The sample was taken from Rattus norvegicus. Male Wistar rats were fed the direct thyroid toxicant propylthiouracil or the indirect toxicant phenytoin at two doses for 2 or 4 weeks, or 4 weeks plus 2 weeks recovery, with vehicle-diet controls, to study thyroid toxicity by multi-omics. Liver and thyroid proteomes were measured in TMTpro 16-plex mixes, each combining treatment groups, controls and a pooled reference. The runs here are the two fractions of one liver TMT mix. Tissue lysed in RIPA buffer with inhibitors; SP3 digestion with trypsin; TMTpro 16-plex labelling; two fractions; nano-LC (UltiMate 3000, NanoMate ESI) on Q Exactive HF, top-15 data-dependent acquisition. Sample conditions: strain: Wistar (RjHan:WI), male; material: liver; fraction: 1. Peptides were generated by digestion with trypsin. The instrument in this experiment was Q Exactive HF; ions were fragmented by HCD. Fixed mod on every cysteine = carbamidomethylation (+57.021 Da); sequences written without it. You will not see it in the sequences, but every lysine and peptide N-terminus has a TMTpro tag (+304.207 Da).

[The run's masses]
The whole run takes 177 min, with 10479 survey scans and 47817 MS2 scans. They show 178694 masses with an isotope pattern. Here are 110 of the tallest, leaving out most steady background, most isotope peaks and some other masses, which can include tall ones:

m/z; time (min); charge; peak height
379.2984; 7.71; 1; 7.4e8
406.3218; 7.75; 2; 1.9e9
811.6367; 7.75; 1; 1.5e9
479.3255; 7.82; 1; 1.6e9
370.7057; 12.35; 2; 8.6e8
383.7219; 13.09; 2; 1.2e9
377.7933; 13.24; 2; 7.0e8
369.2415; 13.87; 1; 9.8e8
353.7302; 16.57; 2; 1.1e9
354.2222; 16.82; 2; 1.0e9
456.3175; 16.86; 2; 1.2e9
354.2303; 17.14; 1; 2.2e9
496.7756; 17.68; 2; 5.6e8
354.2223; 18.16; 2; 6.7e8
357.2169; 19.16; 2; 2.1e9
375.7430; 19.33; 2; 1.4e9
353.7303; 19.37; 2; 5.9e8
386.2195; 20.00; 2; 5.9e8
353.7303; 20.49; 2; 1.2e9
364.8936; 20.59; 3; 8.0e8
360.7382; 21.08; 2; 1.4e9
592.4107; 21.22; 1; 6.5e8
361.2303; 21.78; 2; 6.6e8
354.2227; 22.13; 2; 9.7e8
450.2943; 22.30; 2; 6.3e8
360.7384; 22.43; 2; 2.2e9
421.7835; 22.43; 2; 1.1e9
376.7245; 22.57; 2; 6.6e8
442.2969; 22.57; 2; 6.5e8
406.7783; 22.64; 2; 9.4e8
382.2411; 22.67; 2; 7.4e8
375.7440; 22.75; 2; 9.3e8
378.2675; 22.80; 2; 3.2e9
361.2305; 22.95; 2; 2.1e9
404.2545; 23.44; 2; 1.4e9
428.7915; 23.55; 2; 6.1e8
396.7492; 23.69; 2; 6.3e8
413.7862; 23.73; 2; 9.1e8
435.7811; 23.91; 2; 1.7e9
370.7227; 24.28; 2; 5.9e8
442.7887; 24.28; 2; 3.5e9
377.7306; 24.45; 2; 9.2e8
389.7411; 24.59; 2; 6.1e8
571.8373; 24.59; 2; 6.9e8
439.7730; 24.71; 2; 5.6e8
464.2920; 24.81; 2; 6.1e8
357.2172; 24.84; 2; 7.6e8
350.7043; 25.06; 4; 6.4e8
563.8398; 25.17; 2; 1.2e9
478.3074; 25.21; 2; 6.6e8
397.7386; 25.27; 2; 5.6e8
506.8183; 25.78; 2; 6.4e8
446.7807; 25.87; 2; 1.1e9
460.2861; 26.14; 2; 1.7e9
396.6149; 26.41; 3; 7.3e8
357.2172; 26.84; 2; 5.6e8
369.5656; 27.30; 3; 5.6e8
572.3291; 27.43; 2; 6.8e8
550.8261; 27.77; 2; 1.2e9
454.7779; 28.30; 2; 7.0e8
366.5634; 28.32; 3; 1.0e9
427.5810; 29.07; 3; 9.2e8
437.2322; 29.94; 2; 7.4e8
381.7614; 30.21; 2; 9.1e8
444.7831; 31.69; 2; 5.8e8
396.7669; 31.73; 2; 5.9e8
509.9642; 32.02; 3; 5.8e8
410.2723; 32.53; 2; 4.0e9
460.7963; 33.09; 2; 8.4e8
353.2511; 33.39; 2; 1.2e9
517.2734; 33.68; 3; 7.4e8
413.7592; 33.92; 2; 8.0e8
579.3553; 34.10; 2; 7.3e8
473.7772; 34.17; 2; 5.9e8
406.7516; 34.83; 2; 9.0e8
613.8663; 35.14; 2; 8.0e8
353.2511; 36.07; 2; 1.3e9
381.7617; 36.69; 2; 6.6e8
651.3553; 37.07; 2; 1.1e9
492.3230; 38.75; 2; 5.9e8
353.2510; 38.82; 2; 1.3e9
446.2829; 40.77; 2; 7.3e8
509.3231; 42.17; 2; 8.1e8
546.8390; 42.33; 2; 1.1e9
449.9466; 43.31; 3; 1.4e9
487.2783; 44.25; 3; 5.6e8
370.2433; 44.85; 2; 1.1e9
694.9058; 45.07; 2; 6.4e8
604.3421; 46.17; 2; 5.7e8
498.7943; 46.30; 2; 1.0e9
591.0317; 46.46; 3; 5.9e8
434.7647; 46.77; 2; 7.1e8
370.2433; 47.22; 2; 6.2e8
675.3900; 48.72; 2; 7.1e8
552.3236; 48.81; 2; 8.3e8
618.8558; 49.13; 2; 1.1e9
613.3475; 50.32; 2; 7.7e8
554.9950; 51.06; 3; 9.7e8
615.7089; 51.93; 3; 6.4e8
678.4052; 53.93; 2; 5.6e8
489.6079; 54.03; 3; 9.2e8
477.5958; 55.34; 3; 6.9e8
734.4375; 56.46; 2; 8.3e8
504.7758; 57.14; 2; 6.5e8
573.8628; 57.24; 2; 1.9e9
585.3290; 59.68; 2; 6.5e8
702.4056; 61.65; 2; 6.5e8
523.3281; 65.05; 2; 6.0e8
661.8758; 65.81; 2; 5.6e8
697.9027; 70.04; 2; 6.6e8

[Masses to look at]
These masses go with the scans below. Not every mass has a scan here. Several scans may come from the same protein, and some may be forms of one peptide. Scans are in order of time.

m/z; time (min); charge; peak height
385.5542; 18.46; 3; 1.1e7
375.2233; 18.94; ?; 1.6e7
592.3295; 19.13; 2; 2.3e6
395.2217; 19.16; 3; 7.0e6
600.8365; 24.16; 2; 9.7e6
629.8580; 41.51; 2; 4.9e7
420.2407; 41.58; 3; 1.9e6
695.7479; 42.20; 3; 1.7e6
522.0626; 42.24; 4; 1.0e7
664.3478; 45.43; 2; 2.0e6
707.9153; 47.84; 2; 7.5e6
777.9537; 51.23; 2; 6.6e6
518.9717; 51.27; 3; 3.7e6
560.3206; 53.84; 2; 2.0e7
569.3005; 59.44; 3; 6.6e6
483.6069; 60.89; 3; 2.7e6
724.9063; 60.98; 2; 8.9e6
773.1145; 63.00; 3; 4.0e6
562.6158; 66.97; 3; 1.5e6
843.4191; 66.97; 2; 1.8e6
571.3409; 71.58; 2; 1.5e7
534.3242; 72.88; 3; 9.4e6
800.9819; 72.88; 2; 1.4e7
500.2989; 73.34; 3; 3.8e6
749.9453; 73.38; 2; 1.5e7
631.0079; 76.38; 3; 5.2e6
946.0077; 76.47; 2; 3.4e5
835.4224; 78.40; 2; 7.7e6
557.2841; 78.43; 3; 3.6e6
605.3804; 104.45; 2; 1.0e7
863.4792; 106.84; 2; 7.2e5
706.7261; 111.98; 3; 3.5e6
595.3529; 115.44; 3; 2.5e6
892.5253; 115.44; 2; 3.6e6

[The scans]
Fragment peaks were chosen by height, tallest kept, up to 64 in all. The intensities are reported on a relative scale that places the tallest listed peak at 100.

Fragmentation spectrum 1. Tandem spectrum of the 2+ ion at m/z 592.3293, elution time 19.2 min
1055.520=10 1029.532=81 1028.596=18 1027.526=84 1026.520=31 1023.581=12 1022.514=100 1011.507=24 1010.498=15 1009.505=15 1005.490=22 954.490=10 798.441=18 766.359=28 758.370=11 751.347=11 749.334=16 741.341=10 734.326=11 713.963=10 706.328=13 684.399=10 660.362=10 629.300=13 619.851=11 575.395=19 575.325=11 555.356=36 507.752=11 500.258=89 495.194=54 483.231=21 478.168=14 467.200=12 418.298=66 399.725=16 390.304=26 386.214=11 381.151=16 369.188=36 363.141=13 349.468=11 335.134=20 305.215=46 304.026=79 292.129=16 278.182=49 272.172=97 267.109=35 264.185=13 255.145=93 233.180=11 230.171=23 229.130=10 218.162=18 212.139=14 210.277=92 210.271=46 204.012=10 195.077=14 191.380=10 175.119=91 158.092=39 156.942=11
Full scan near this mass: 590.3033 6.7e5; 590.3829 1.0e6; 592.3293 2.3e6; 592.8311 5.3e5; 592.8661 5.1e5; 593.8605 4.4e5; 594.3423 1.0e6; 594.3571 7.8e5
Fragment assignments: 175.119 is y1 +R, 272.172 is y2 +P, 386.214 is y3 +N, 500.258 is y4 +N, 629.300 is y5 +E, 766.359 is y6 +H, 418.298 is b1 +L, 555.356 is b2 +H, 684.399 is b3 +E, 798.441 is b4 +N, 399.725 is b4 2+, 158.092 is y1-NH3, 255.145 is y2-NH3, 369.188 is y3-NH3, 483.231 is y4-NH3, 749.334 is y6-NH3, 390.304 is a1, 363.141 is internal-HEN-H2O, 381.151 is internal-HEN, 495.194 is internal-HENN, 305.215 is tag ion
Sequences that fit:
1. LHENNPR: very high

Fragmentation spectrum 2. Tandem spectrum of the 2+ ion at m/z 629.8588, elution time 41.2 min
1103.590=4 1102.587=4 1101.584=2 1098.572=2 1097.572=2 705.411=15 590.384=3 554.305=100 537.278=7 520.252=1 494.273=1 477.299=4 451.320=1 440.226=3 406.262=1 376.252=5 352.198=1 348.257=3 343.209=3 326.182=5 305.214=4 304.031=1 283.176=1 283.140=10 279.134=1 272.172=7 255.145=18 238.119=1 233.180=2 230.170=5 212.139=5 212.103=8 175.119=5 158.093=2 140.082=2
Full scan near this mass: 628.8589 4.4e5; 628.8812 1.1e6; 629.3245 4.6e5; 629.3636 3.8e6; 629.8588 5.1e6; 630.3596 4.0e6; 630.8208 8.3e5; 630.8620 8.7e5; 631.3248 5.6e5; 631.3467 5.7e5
Fragment assignments: 175.119 is y1 +R, 272.172 is y2 +P, 343.209 is y3 +A, 554.305 is y5 +PN, 376.252 is b1 +A, 477.299 is b2 +T, 590.384 is b3 +L, 705.411 is b4 +D, 158.093 is y1-NH3, 255.145 is y2-NH3, 326.182 is y3-NH3, 440.226 is y4-NH3, 537.278 is y5-NH3, 348.257 is a1, 212.103 is internal-PN, 283.140 is internal-PNA, 305.214 is tag ion
Sequences that fit:
1. ATLDPNAPR: very high

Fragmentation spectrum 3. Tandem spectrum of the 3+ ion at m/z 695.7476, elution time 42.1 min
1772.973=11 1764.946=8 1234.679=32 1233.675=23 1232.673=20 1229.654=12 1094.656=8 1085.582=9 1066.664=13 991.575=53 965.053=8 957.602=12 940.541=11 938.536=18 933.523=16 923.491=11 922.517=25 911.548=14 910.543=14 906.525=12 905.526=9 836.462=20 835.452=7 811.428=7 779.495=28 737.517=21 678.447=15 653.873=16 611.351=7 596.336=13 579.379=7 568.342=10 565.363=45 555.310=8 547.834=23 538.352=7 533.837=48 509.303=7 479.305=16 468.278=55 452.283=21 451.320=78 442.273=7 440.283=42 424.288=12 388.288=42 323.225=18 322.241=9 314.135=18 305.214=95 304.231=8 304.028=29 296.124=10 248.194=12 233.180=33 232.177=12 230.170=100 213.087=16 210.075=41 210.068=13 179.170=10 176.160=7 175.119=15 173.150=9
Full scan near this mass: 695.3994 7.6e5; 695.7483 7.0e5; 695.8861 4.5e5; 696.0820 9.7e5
Fragment assignments: 451.320 is y1 +K, 565.363 is y2 +N, 678.447 is y3 +L, 779.495 is y4 +T, 991.575 is y6 +PD, 737.517 is b1 +K, 957.602 is b3 +YG, 479.305 is b3 2+, 1094.656 is b4 +H, 547.834 is b4 2+, 653.873 is b6 2+ +PD, 1066.664 is a4, 296.124 is internal-PDT-H2O, 314.135 is internal-PDT, 305.214 is tag ion
Sequences that fit:
1. KYGHPDTLNK: very high

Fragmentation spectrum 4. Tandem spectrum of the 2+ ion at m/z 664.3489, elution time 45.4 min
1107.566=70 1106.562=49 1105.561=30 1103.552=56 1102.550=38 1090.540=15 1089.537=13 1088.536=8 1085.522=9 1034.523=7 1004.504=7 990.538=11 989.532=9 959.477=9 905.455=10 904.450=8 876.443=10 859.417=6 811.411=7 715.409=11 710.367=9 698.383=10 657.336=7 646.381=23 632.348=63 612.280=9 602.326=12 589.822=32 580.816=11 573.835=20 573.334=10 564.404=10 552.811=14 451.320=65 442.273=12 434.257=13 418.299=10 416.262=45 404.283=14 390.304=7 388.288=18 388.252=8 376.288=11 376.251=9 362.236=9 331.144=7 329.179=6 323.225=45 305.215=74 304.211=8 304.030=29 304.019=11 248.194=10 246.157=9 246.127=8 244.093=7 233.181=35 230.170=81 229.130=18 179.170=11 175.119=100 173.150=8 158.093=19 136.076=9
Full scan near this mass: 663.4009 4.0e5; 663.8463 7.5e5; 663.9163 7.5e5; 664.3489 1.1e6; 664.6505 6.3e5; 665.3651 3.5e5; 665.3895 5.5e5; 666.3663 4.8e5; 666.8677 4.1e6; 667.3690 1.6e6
Fragment assignments: 175.119 is y1 +R, 246.157 is y2 +A, 416.262 is y4 +GI, 602.326 is y6 +GE, 715.409 is y7 +L, 612.280 is b2 +M[Oxidation]C, 158.093 is y1-NH3, 229.130 is y2-NH3, 698.383 is y7-NH3, 904.450 is b6-CH4SO, 305.215 is tag ion, 905.455 is b6-CH4SO 13C
Sequences that fit:
1. M[Oxidation]CLGEGIAR with an M+1 precursor: very high

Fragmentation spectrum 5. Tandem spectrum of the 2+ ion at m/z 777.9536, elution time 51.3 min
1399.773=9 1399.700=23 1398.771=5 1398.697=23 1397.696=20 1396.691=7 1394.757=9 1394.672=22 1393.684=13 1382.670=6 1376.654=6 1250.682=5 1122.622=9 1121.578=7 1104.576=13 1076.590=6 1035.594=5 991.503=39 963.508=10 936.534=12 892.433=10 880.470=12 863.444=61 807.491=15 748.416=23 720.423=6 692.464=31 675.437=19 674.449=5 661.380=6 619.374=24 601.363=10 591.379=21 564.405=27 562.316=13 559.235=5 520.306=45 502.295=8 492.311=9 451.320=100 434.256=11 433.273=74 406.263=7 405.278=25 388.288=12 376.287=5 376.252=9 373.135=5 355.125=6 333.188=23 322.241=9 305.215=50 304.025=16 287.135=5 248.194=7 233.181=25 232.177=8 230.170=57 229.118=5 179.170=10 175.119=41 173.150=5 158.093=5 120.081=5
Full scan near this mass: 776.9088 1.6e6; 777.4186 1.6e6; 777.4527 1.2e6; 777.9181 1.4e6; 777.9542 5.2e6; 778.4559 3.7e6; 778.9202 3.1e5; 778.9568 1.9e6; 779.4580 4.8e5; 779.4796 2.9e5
Fragment assignments: 451.320 is y1 +K, 564.405 is y2 +I, 692.464 is y3 +Q, 807.491 is y4 +D, 936.534 is y5 +E, 1035.594 is y6 +V, 433.273 is b1 +Q, 520.306 is b2 +S, 619.374 is b3 +V, 748.416 is b4 +E, 863.444 is b5 +D, 991.503 is b6 +Q, 674.449 is y3-H2O, 675.437 is y3-NH3, 502.295 is b2-H2O, 601.363 is b3-H2O, 405.278 is a1, 492.311 is a2, 591.379 is a3, 720.423 is a4, 963.508 is a6, 229.118 is internal-VE, 355.125 is internal-EDQ-H2O, 373.135 is internal-EDQ, 305.215 is tag ion
Sequences that fit:
1. QSVEDQIK: very high

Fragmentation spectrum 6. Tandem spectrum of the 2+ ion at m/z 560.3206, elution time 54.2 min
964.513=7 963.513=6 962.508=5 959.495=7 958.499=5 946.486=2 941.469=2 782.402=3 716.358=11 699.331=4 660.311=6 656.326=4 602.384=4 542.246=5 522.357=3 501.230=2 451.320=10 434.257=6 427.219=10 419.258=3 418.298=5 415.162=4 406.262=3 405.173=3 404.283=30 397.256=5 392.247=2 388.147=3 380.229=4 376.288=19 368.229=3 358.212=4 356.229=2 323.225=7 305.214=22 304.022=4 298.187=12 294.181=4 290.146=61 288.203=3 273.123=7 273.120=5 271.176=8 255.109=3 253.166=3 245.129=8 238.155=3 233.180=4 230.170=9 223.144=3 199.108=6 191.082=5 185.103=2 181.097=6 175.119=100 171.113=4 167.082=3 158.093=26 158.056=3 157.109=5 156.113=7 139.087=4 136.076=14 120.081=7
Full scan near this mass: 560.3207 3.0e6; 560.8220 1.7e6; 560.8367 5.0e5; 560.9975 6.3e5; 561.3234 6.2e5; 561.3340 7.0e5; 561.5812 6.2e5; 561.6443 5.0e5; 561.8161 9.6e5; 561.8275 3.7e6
Fragment assignments: 175.119 is y1 +R, 290.146 is y2 +D, 405.173 is y3 +D, 716.358 is y6 +PTL, 404.283 is b1 +V, 602.384 is b3 +PT, 157.109 is y1-H2O, 158.093 is y1-NH3, 273.120 is y2-NH3, 388.147 is y3-NH3, 501.230 is y4-NH3, 699.331 is y6-NH3, 376.288 is a1, 171.113 is internal-PT-CO, 181.097 is internal-PT-H2O, 199.108 is internal-PT, 427.219 is internal-PTLD, 542.246 is internal-PTLDD, 305.214 is tag ion
Sequences that fit:
1. VPTLDDR: high

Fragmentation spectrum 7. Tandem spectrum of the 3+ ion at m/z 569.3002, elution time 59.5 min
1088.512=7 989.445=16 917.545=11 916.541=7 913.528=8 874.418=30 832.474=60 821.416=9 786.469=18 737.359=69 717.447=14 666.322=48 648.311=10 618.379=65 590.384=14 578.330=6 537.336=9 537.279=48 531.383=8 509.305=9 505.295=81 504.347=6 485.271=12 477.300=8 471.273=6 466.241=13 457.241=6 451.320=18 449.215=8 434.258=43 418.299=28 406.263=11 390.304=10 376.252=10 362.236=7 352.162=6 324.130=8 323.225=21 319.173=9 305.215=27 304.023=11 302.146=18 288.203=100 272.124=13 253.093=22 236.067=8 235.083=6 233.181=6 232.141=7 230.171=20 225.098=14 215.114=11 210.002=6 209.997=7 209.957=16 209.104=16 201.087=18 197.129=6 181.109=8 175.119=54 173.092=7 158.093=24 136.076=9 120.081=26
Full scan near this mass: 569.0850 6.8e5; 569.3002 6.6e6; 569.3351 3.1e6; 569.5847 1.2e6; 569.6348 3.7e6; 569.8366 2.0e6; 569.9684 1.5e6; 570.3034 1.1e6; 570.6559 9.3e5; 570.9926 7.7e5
Fragment assignments: 175.119 is y1 +R, 232.141 is y2 +G, 319.173 is y3 +S, 466.241 is y4 +F, 537.279 is y5 +A, 666.322 is y6 +E, 737.359 is y7 +A, 874.418 is y8 +H, 989.445 is y9 +D, 1088.512 is y10 +V, 434.258 is b1 +E, 505.295 is b2 +A, 618.379 is b3 +L, 717.447 is b4 +V, 832.474 is b5 +D, 485.271 is b6 2+ +H, 158.093 is y1-NH3, 215.114 is y2-NH3, 302.146 is y3-NH3, 449.215 is y4-NH3, 648.311 is y6-H2O, 406.263 is a1, 477.300 is a2, 590.384 is a3, 173.092 is internal-AE-CO, 181.109 is internal-HA-CO, 201.087 is internal-AE, 209.104 is internal-HA, 225.098 is internal-DH-CO, 253.093 is internal-DH, 272.124 is internal-AEA, 324.130 is internal-DHA, 352.162 is internal-VDH, 120.081 is immonium F, 305.215 is tag ion
Sequences that fit:
1. EALVDHAEAFSGR: very high

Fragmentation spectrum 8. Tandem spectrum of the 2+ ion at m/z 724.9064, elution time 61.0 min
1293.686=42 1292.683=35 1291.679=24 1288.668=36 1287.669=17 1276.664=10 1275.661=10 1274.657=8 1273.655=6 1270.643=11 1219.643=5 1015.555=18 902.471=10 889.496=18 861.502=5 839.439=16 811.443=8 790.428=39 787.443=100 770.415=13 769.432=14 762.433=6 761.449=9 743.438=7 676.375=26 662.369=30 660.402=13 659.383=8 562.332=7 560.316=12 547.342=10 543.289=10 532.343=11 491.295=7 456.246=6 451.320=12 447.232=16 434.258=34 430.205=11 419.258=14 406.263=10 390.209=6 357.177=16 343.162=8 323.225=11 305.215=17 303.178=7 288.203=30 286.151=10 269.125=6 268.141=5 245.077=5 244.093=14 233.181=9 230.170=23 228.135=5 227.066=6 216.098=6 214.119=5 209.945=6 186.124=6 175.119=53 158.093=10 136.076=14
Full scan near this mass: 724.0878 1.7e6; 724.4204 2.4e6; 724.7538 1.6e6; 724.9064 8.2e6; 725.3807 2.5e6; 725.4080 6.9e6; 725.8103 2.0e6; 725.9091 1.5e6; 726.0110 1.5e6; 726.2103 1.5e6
Fragment assignments: 175.119 is y1 +R, 303.178 is y2 +Q, 390.209 is y3 +S, 447.232 is y4 +G, 560.316 is y5 +I, 659.383 is y6 +V, 787.443 is y7 +Q, 902.471 is y8 +D, 1015.555 is y9 +I, 434.258 is b1 +E, 547.342 is b2 +I, 662.369 is b3 +D, 790.428 is b4 +Q, 889.496 is b5 +V, 158.093 is y1-NH3, 286.151 is y2-NH3, 430.205 is y4-NH3, 543.289 is y5-NH3, 769.432 is y7-H2O, 770.415 is y7-NH3, 406.263 is a1, 762.433 is a4, 861.502 is a5, 216.098 is internal-SQ, 228.135 is internal-QV, 244.093 is internal-DQ, 343.162 is internal-DQV, 357.177 is internal-IDQ, 456.246 is internal-IDQV, 305.215 is tag ion
Sequences that fit:
1. EIDQVIGSQR: very high

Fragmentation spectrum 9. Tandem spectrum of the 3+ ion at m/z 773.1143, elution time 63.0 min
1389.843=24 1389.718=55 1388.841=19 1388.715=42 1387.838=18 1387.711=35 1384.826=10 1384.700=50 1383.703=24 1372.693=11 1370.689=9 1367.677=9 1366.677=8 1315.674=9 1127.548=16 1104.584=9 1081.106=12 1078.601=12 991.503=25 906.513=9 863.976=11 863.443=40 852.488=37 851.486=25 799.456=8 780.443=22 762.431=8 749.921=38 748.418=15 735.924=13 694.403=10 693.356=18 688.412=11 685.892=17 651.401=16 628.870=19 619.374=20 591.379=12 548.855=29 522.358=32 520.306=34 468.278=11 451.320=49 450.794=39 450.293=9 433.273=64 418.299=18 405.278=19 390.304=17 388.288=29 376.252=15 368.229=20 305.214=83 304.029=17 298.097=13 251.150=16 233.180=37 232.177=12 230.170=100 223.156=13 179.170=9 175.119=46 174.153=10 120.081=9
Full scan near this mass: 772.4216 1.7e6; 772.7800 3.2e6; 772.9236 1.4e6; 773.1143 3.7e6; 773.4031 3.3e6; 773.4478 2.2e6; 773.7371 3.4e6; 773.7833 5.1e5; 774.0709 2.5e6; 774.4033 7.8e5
Fragment assignments: 451.320 is y1 +K, 522.358 is y2 +A, 651.401 is y3 +E, 780.443 is y4 +E, 433.273 is b1 +Q, 520.306 is b2 +S, 619.374 is b3 +V, 748.418 is b4 +E, 863.443 is b5 +D, 991.503 is b6 +Q, 1104.584 is b7 +I, 762.431 is y4-H2O, 405.278 is a1, 591.379 is a3, 305.214 is tag ion
Sequences that fit:
1. QSVEDQIKEEAK with an M+1 precursor: very high

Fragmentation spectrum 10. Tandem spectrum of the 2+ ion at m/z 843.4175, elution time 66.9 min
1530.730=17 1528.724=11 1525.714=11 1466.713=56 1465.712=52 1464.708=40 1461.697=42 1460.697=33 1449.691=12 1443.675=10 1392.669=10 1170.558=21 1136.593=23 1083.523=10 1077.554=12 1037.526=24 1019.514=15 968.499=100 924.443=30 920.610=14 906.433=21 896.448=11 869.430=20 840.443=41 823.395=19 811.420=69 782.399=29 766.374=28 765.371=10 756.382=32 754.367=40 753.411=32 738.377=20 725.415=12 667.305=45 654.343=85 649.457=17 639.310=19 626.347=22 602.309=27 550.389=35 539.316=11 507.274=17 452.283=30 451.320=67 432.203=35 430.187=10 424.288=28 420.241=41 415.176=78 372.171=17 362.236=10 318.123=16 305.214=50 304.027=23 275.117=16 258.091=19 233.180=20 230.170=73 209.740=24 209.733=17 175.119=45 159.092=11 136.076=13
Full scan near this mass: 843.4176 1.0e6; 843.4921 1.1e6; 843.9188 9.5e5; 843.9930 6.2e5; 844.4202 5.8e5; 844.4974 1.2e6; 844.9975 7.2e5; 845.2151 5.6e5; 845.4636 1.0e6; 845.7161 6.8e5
Fragment assignments: 175.119 is y1 +R, 432.203 is y3 +PC, 602.309 is y5 +GL, 452.283 is b1 +F, 539.316 is b2 +S, 654.343 is b3 +D, 753.411 is b4 +V, 840.443 is b5 +S, 318.123 is y2-NH3, 415.176 is y3-NH3, 782.399 is y7-CH4SO, 869.430 is y8-CH4SO, 968.499 is y9-CH4SO, 1083.523 is y10-CH4SO, 1170.558 is y11-CH4SO, 1077.554 is b8-CH4SO, 424.288 is a1, 626.347 is a3, 725.415 is a4, 811.420 is prec-CH4SO 2+, 305.214 is tag ion
Sequences that fit:
1. FSDVSPM[Oxidation]GLPCR: very high
Likely also present: DSCVGTLVVK, 2+, precursor 843.49. Ions: 451.320 is y1, 507.274 is b2, 550.389 is y2, 649.457 is y3, 667.305 is b3, 766.374 is b4, 823.395 is b5, 920.610 is y6, 924.443 is b6, 1037.526 is b7, 1136.593 is b8

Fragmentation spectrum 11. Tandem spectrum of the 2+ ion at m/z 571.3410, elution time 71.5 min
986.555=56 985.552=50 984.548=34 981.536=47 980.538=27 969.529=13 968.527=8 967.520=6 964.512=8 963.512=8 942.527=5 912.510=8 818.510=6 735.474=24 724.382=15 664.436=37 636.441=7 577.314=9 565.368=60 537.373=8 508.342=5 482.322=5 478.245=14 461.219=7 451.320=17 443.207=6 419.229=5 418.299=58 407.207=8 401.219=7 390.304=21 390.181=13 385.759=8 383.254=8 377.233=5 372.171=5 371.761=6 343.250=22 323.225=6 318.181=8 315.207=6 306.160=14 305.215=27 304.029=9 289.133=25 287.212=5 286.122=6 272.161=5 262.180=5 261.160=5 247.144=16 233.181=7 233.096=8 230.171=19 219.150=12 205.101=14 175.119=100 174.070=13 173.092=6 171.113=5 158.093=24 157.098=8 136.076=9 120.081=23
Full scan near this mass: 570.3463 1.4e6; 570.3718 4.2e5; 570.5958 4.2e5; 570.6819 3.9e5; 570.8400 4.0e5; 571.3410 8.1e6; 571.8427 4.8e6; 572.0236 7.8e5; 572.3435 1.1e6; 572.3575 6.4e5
Fragment assignments: 175.119 is y1 +R, 306.160 is y2 +M, 407.207 is y3 +T, 478.245 is y4 +A, 577.314 is y5 +V, 724.382 is y6 +F, 418.299 is b1 +L, 565.368 is b2 +F, 664.436 is b3 +V, 735.474 is b4 +A, 158.093 is y1-NH3, 289.133 is y2-NH3, 390.181 is y3-NH3, 461.219 is y4-NH3, 818.510 is b5-H2O, 390.304 is a1, 537.373 is a2, 636.441 is a3, 171.113 is internal-VA, 173.092 is internal-AT, 205.101 is internal-TM-CO, 219.150 is internal-FV-CO, 233.096 is internal-TM, 247.144 is internal-FV, 272.161 is internal-VAT, 318.181 is internal-FVA, 419.229 is internal-FVAT, 120.081 is immonium F, 305.215 is tag ion
Sequences that fit:
1. LFVATMR: very high

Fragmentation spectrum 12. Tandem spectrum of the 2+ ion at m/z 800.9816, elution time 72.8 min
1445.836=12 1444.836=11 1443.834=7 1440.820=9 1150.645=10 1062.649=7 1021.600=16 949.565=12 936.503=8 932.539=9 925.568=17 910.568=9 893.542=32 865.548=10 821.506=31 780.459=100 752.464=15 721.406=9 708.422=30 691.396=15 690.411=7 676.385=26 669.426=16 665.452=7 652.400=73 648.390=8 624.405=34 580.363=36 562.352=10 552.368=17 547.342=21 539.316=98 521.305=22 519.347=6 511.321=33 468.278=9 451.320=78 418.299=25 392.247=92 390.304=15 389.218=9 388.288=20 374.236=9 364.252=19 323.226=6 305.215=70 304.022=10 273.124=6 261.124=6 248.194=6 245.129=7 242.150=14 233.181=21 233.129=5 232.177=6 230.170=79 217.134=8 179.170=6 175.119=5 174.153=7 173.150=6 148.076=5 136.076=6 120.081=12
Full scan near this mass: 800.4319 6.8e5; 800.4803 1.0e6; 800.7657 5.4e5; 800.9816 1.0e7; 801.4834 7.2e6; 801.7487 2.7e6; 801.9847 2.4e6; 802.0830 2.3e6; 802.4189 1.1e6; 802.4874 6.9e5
Fragment assignments: 451.320 is y1 +K, 580.363 is y2 +E, 708.422 is y3 +Q, 821.506 is y4 +L, 949.565 is y5 +Q, 1062.649 is y6 +I, 392.247 is b1 +S, 539.316 is b2 +F, 652.400 is b3 +I, 780.459 is b4 +Q, 893.542 is b5 +L, 1021.600 is b6 +Q, 1150.645 is b7 +E, 562.352 is y2-H2O, 690.411 is y3-H2O, 691.396 is y3-NH3, 932.539 is y5-NH3, 521.305 is b2-H2O, 364.252 is a1, 511.321 is a2, 624.405 is a3, 752.464 is a4, 865.548 is a5, 242.150 is internal-IQ, 389.218 is internal-FIQ, 120.081 is immonium F, 305.215 is tag ion
Sequences that fit:
1. SFIQLQEK: very high

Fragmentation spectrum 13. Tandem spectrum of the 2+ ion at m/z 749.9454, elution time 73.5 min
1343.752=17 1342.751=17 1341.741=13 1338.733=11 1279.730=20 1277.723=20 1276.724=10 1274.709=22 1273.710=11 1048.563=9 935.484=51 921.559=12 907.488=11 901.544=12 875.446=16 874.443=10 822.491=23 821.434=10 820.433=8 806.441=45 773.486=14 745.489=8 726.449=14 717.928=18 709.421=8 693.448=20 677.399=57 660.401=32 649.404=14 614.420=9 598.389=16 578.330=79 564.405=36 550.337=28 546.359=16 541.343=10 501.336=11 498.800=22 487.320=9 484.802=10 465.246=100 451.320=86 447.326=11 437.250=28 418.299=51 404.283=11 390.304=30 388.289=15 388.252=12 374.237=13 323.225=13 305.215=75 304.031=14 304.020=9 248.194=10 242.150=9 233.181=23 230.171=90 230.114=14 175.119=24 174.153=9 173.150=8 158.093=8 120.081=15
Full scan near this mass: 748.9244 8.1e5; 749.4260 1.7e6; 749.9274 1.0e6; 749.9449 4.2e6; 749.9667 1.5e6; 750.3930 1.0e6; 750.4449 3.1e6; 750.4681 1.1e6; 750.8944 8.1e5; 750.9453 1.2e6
Fragment assignments: 451.320 is y1 +K, 564.405 is y2 +L, 693.448 is y3 +E, 822.491 is y4 +E, 921.559 is y5 +V, 465.246 is b1 +C, 578.330 is b2 +L, 677.399 is b3 +V, 806.441 is b4 +E, 935.484 is b5 +E, 1048.563 is b6 +L, 437.250 is a1, 550.337 is a2, 649.404 is a3, 907.488 is a5, 305.215 is tag ion
Sequences that fit:
1. CLVEELK: very high
Likely also present: LQNIQFK, 2+, precursor 749.97. Ions: 546.359 is b2, 598.389 is y2, 660.401 is b3, 726.449 is y3, 773.486 is b4, 901.544 is b5

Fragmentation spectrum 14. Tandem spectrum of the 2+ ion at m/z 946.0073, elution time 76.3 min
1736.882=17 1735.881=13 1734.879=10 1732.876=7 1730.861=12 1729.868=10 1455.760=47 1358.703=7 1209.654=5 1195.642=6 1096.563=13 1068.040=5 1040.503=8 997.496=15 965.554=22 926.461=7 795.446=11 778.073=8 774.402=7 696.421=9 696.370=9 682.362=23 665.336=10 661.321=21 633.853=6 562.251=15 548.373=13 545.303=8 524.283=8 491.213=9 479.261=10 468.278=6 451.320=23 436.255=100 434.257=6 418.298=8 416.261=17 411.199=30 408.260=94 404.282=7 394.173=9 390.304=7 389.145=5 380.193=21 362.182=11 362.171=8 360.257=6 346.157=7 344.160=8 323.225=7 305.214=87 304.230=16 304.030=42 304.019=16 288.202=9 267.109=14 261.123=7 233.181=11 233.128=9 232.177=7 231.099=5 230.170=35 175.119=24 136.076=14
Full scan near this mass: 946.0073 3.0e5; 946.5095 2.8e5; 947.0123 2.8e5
Fragment assignments: 175.119 is y1 +R, 416.261 is y3 +IQ, 545.303 is y4 +E, 682.362 is y5 +H, 795.446 is y6 +I, 965.554 is y8 +AV, 1195.642 is y10 +TE, 1358.703 is y11 +Y, 1455.760 is y12 +P, 436.255 is b1 +M, 696.370 is b3 +PY, 926.461 is b5 +TE, 997.496 is b6 +A, 1096.563 is b7 +V, 1209.654 is b8 +I, 665.336 is y5-NH3, 408.260 is a1, 231.099 is internal-TE, 233.128 is internal-PY-CO, 261.123 is internal-PY, 267.109 is internal-HE, 344.160 is internal-PYT-H2O, 362.171 is internal-PYT, 362.182 is internal-IHE-H2O, 380.193 is internal-IHE, 479.261 is internal-VIHE, 491.213 is internal-PYTE, 562.251 is internal-PYTEA, 661.321 is internal-PYTEAV, 136.076 is immonium Y, 305.214 is tag ion
Sequences that fit:
1. MPYTEAVIHEIQR: very high

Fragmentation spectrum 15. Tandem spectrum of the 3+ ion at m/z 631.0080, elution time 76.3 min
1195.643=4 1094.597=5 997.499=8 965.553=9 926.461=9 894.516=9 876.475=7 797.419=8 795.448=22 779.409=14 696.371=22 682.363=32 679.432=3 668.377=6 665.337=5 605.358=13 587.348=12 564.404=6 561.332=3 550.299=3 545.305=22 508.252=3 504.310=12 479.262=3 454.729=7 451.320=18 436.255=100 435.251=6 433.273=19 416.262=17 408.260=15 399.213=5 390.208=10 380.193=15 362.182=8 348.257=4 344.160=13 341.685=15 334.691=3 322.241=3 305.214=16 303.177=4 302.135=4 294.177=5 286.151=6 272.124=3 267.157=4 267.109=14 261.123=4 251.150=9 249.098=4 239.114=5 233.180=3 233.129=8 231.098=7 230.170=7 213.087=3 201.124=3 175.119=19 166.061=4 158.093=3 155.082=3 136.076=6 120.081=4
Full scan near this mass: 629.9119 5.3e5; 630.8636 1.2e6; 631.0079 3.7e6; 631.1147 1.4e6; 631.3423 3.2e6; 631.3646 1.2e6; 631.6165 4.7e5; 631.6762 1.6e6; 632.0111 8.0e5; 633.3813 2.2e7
Same neutral mass as scan 14, in a different charge state and at about the same time. The peaks in common include that scan's b6, y1, y3, y4, y5, y6, y8 and y10.
Fragment assignments: 175.119 is y1 +R, 303.177 is y2 +Q, 416.262 is y3 +I, 545.305 is y4 +E, 682.363 is y5 +H, 341.685 is y5 2+, 795.448 is y6 +I, 894.516 is y7 +V, 965.553 is y8 +A, 1094.597 is y9 +E, 1195.643 is y10 +T, 436.255 is b1 +M, 696.371 is b3 +PY, 797.419 is b4 +T, 926.461 is b5 +E, 997.499 is b6 +A, 158.093 is y1-NH3, 286.151 is y2-NH3, 665.337 is y5-NH3, 779.409 is b4-H2O, 408.260 is a1, 668.377 is a3, 213.087 is internal-TE-H2O, 231.098 is internal-TE, 233.129 is internal-PY-CO, 239.114 is internal-HE-CO, 249.098 is internal-HE-H2O, 251.150 is internal-IH, 261.123 is internal-PY, 267.109 is internal-HE, 302.135 is internal-TEA, 362.182 is internal-IHE-H2O, 380.193 is internal-IHE, 479.262 is internal-VIHE, 508.252 is internal-HEIQ, 136.076 is immonium Y, 305.214 is tag ion
Sequences that fit:
1. MPYTEAVIHEIQR: very high

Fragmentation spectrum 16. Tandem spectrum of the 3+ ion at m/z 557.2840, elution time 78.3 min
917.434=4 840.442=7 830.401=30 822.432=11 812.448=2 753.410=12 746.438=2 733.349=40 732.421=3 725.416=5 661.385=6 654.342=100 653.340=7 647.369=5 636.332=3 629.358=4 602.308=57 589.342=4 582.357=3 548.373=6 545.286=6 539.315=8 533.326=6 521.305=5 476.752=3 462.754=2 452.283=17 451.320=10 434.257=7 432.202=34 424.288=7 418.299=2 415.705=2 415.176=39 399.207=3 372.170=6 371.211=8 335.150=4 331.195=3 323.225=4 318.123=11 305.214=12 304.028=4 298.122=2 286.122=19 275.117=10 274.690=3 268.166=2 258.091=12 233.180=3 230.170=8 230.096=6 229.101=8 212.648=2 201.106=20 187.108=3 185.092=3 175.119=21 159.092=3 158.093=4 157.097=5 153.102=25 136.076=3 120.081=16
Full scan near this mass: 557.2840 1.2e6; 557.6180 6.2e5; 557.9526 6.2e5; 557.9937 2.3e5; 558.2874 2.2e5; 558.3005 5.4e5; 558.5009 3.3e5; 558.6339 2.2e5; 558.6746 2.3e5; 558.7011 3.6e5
Compared with scan 10, this peptide measures about 15.99 Da lighter. Shared peaks include that scan's b1, b2, b3, b4, b5, y1, y3 and y5.
Fragment assignments: 175.119 is y1 +R, 335.150 is y2 +C, 432.202 is y3 +P, 545.286 is y4 +L, 602.308 is y5 +G, 733.349 is y6 +M, 830.401 is y7 +P, 415.705 is y7 2+, 917.434 is y8 +S, 452.283 is b1 +F, 539.315 is b2 +S, 654.342 is b3 +D, 753.410 is b4 +V, 840.442 is b5 +S, 158.093 is y1-NH3, 318.123 is y2-NH3, 415.176 is y3-NH3, 521.305 is b2-H2O, 636.332 is b3-H2O, 822.432 is b5-H2O, 424.288 is a1, 725.416 is a4, 812.448 is a5, 157.097 is internal-SP-CO, 185.092 is internal-SP, 187.108 is internal-VS, 201.106 is internal-PM-CO, 229.101 is internal-PM, 230.096 is internal-PC-CO, 258.091 is internal-PC, 268.166 is internal-GLP, 286.122 is internal-PMG, 399.207 is internal-PMGL, 120.081 is immonium F, 305.214 is tag ion
Sequences that fit:
1. FSDVSPMGLPCR: very high

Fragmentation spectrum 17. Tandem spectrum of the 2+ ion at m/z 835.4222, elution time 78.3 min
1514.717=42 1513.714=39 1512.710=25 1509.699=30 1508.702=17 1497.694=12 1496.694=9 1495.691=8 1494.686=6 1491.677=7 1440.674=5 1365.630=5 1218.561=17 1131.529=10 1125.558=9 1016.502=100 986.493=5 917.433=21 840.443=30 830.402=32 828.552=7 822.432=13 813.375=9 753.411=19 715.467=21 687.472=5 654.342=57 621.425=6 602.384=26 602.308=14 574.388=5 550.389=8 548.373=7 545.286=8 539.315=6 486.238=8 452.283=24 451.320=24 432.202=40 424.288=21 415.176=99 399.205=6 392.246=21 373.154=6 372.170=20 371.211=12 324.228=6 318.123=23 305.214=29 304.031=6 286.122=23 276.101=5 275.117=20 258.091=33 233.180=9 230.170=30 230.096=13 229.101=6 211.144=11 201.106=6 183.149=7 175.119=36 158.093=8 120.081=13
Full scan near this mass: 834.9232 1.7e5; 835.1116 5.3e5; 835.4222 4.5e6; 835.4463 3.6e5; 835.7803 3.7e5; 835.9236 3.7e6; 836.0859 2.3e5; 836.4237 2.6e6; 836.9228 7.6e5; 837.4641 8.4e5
The same neutral mass as scan 16, in a different charge state and at about the same time. Recurring here: that scan's b4, b5, y1, y3, y4, y5, y7 and y8.
Fragment assignments: 175.119 is y1 +R, 432.202 is y3 +PC, 545.286 is y4 +L, 602.308 is y5 +G, 830.402 is y7 +PM, 917.433 is y8 +S, 1016.502 is y9 +V, 1131.529 is y10 +D, 1218.561 is y11 +S, 452.283 is b1 +F, 539.315 is b2 +S, 654.342 is b3 +D, 753.411 is b4 +V, 840.443 is b5 +S, 1125.558 is b8 +PMG, 158.093 is y1-NH3, 318.123 is y2-NH3, 415.176 is y3-NH3, 813.375 is y7-NH3, 822.432 is b5-H2O, 424.288 is a1, 183.149 is internal-LP-CO, 201.106 is internal-PM-CO, 211.144 is internal-LP, 229.101 is internal-PM, 230.096 is internal-PC-CO, 258.091 is internal-PC, 286.122 is internal-PMG, 373.154 is internal-SPMG, 399.205 is internal-PMGL, 120.081 is immonium F, 305.214 is tag ion
Sequences that fit:
1. FSDVSPMGLPCR: very high

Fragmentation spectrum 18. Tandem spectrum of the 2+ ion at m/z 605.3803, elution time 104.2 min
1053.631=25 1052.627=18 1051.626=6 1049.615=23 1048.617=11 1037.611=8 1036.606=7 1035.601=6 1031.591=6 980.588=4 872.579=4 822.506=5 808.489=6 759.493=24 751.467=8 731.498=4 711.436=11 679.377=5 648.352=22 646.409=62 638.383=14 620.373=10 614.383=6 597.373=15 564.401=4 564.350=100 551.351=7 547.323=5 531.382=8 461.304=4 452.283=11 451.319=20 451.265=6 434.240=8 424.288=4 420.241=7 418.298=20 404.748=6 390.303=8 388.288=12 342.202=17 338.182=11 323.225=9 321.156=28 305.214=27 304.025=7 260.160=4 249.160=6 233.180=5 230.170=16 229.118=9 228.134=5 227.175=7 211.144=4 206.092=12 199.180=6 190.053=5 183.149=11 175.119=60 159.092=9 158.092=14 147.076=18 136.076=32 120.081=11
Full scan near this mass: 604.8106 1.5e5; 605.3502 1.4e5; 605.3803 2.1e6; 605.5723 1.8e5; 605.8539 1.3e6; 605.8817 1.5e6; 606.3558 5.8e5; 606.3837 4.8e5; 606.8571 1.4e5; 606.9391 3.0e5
Fragment assignments: 175.119 is y1 +R, 338.182 is y2 +Y, 451.265 is y3 +L, 564.350 is y4 +L, 679.377 is y5 +D, 418.298 is b1 +L, 531.382 is b2 +L, 646.409 is b3 +D, 759.493 is b4 +L, 872.579 is b5 +L, 158.092 is y1-NH3, 321.156 is y2-NH3, 434.240 is y3-NH3, 547.323 is y4-NH3, 390.303 is a1, 731.498 is a4, 199.180 is internal-LL-CO, 227.175 is internal-LL, 229.118 is internal-LD, 342.202 is internal-LDL, 136.076 is immonium Y, 305.214 is tag ion
Sequences that fit:
1. LLDLLYR: very high

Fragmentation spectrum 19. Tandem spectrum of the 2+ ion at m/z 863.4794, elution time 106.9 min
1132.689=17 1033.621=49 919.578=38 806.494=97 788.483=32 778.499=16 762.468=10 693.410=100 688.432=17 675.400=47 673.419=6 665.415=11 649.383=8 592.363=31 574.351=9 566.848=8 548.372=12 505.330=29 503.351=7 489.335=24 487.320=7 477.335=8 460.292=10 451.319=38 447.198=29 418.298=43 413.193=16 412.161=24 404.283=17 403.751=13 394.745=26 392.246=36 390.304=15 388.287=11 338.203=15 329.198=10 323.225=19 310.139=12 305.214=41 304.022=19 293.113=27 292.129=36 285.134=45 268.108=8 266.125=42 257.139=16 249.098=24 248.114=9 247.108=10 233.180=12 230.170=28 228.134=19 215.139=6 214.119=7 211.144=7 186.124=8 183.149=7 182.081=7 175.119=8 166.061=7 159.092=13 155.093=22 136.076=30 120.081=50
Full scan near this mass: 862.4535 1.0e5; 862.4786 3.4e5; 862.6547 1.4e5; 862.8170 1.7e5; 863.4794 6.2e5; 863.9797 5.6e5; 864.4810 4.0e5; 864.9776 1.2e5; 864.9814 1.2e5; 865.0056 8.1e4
Fragment assignments: 182.081 is y1 +Y, 310.139 is y2 +Q, 447.198 is y3 +H, 392.246 is b1 +S, 505.330 is b2 +I, 592.363 is b3 +S, 693.410 is b4 +T, 806.494 is b5 +I, 919.578 is b6 +I, 1033.621 is b7 +N, 1132.689 is b8 +V, 292.129 is y2-H2O, 293.113 is y2-NH3, 487.320 is b2-H2O, 574.351 is b3-H2O, 675.400 is b4-H2O, 788.483 is b5-H2O, 477.335 is a2, 665.415 is a4, 778.499 is a5, 186.124 is internal-NV-CO, 214.119 is internal-NV, 215.139 is internal-TI, 228.134 is internal-IN, 257.139 is internal-FH-CO, 266.125 is internal-HQ, 285.134 is internal-FH, 413.193 is internal-FHQ, 120.081 is immonium F, 136.076 is immonium Y, 305.214 is tag ion
Sequences that fit:
1. SISTIINVFHQY: very high

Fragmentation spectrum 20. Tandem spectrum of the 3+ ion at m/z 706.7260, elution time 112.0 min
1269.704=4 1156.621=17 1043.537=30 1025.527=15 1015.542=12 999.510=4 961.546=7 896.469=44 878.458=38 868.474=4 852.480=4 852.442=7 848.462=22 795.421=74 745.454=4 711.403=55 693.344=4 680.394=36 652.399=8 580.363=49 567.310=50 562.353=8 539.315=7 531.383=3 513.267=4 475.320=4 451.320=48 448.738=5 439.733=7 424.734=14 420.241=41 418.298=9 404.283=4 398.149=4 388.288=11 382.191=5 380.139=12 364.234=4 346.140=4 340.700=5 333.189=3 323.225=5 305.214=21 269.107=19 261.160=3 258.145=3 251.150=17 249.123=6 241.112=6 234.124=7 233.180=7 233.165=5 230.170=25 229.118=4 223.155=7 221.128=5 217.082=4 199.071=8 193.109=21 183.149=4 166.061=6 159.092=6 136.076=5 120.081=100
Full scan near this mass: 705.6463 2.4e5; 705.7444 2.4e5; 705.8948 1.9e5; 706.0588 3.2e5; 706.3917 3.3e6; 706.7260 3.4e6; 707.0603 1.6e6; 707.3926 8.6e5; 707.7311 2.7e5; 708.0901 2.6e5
Fragment assignments: 451.320 is y1 +K, 580.363 is y2 +E, 711.403 is y3 +M, 848.462 is y4 +H, 424.734 is y4 2+, 961.546 is y5 +L, 420.241 is b1 +D, 567.310 is b2 +F, 680.394 is b3 +I, 795.421 is b4 +D, 896.469 is b5 +T, 1043.537 is b6 +F, 1156.621 is b7 +L, 1269.704 is b8 +L, 562.353 is y2-H2O, 878.458 is b5-H2O, 1025.527 is b6-H2O, 539.315 is a2, 652.399 is a3, 868.474 is a5, 1015.542 is a6, 199.071 is internal-DT-H2O, 217.082 is internal-DT, 221.128 is internal-TF-CO, 223.155 is internal-LH-CO, 229.118 is internal-ID, 233.165 is internal-FI-CO, 241.112 is internal-HM-CO, 249.123 is internal-TF, 251.150 is internal-LH, 261.160 is internal-FI, 269.107 is internal-HM, 364.234 is internal-LLH, 380.139 is internal-HME-H2O, 382.191 is internal-LHM, 398.149 is internal-HME, 120.081 is immonium F, 305.214 is tag ion
Sequences that fit:
1. DFIDTFLLHMEK with an M+1 precursor: very high

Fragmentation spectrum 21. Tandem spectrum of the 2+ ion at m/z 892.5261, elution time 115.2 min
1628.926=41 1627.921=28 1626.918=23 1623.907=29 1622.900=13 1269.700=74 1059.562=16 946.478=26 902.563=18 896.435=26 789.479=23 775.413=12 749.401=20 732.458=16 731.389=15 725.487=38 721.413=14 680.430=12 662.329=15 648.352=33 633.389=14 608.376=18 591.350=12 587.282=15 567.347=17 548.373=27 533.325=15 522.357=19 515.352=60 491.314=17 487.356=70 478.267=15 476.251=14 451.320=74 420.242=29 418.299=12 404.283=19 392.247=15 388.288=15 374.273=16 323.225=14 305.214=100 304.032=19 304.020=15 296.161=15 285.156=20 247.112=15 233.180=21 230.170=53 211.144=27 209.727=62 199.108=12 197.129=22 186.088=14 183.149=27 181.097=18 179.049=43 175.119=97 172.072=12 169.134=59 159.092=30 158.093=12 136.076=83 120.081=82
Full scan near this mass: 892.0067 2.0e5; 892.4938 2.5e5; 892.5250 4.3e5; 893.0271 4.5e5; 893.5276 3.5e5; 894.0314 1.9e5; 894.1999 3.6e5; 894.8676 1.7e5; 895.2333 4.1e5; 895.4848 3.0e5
Fragment assignments: 175.119 is y1 +R, 662.329 is y5, 775.413 is y6 +L, 946.478 is y8 +GN, 1059.562 is y9 +L, 1269.700 is y11 +PL, 515.352 is b2 +PL, 725.487 is b4 +PL, 158.093 is y1-NH3, 374.273 is a1, 487.356 is a2, 285.156 is internal-LGN, 608.376 is internal-PLLGNL, 305.214 is tag ion
Sequences that fit:
1. PLPLLGNLLQMDR: very high

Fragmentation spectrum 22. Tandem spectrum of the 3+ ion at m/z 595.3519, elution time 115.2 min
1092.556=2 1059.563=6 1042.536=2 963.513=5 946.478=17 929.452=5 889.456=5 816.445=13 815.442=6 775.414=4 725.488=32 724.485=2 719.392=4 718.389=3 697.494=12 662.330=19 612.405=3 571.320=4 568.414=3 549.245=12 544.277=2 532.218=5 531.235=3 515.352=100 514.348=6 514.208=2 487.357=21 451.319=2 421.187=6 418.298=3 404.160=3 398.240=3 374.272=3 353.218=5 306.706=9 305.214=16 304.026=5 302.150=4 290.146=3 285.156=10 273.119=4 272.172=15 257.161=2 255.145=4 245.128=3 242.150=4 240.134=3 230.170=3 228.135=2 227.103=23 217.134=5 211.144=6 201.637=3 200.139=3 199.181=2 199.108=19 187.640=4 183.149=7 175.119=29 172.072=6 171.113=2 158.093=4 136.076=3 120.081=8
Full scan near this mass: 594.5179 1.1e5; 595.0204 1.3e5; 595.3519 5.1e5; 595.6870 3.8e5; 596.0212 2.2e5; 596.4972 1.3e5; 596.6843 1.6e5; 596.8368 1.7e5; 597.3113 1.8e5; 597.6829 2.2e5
Same neutral mass as scan 21, in a different charge state and at about the same time. Recurring here: that scan's b2, b4, y1, y5, y6, y8 and y9.
Fragment assignments: 175.119 is y1 +R, 290.146 is y2 +D, 421.187 is y3 +M, 549.245 is y4 +Q, 662.330 is y5 +L, 775.414 is y6 +L, 889.456 is y7 +N, 946.478 is y8 +G, 1059.563 is y9 +L, 515.352 is b2 +PL, 612.405 is b3 +P, 725.488 is b4 +L, 158.093 is y1-NH3, 273.119 is y2-NH3, 404.160 is y3-NH3, 531.235 is y4-H2O, 532.218 is y4-NH3, 929.452 is y8-NH3, 1042.536 is y9-NH3, 374.272 is a1, 487.357 is a2, 697.494 is a4, 171.113 is internal-LG, 172.072 is internal-GN, 183.149 is internal-LP-CO, 200.139 is internal-NL-CO, 211.144 is internal-LP, 228.135 is internal-NL, 242.150 is internal-LQ, 285.156 is internal-LGN, 398.240 is internal-LLGN, 305.214 is tag ion
Sequences that fit:
1. PLPLLGNLLQMDR: very high

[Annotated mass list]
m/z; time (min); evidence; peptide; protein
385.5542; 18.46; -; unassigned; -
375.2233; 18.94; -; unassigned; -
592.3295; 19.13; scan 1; LHENNPR; S100a9
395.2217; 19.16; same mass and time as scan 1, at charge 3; LHENNPR; S100a9
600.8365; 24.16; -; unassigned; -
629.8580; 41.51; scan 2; ATLDPNAPR; Cyp2b3
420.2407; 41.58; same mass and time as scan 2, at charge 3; ATLDPNAPR; Cyp2b3
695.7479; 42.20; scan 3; KYGHPDTLNK; S100a9
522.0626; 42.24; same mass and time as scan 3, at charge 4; KYGHPDTLNK; S100a9
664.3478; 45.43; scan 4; M[Oxidation]CLGEGIAR with an M+1 precursor; Cyp2b3
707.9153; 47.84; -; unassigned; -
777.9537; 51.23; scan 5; QSVEDQIK; Cyp2b3
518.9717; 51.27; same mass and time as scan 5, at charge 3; QSVEDQIK; Cyp2b3
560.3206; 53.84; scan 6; VPTLDDR; Cyp2b3
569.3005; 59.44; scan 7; EALVDHAEAFSGR; Cyp2b3
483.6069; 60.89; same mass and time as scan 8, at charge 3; EIDQVIGSQR; Cyp2b3
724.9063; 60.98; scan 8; EIDQVIGSQR; Cyp2b3
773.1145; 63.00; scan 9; QSVEDQIKEEAK with an M+1 precursor; Cyp2b3
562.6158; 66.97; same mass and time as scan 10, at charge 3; FSDVSPM[Oxidation]GLPCR; Cyp2b3
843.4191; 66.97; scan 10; FSDVSPM[Oxidation]GLPCR; Cyp2b3
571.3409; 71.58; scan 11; LFVATMR; Cyp2b3
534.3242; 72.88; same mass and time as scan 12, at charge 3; SFIQLQEK; Cyp2b3
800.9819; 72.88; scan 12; SFIQLQEK; Cyp2b3
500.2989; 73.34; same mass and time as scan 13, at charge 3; CLVEELK; Cyp2b3 (or a close relative)
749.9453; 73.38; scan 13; CLVEELK; Cyp2b3 (or a close relative)
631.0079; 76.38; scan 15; MPYTEAVIHEIQR; Cyp2b3 (or a close relative)
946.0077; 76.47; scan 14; MPYTEAVIHEIQR; Cyp2b3 (or a close relative)
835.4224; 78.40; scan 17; FSDVSPMGLPCR; Cyp2b3
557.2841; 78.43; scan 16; FSDVSPMGLPCR; Cyp2b3
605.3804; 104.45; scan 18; LLDLLYR; Cyp2b3
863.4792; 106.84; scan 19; SISTIINVFHQY; S100a9
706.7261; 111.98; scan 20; DFIDTFLLHMEK with an M+1 precursor; Cyp2b3
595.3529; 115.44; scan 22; PLPLLGNLLQMDR; Cyp2b3
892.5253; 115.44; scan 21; PLPLLGNLLQMDR; Cyp2b3

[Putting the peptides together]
- Scans 1, 3 and 19: 3 peptides of Protein S100-A9 (S100a9, P50116). These scans cover residues 12-23, 26-35 and 95-101 of its 113 residues.
- Scans 2, 4, 5, 6, 7, 8, 9, 10, 11, 12, 13, 14, 15, 16, 17, 18, 20, 21 and 22: 15 peptides of Cytochrome P450 2B3 (Cyp2b3, P13107). These scans cover residues 36-48, 54-61, 86-98, 127-133, 140-158, 198-204, 254-274, 327-343, 346-370 and 435-443 of its 491 residues. 2 of the peptides could also come from a close relative.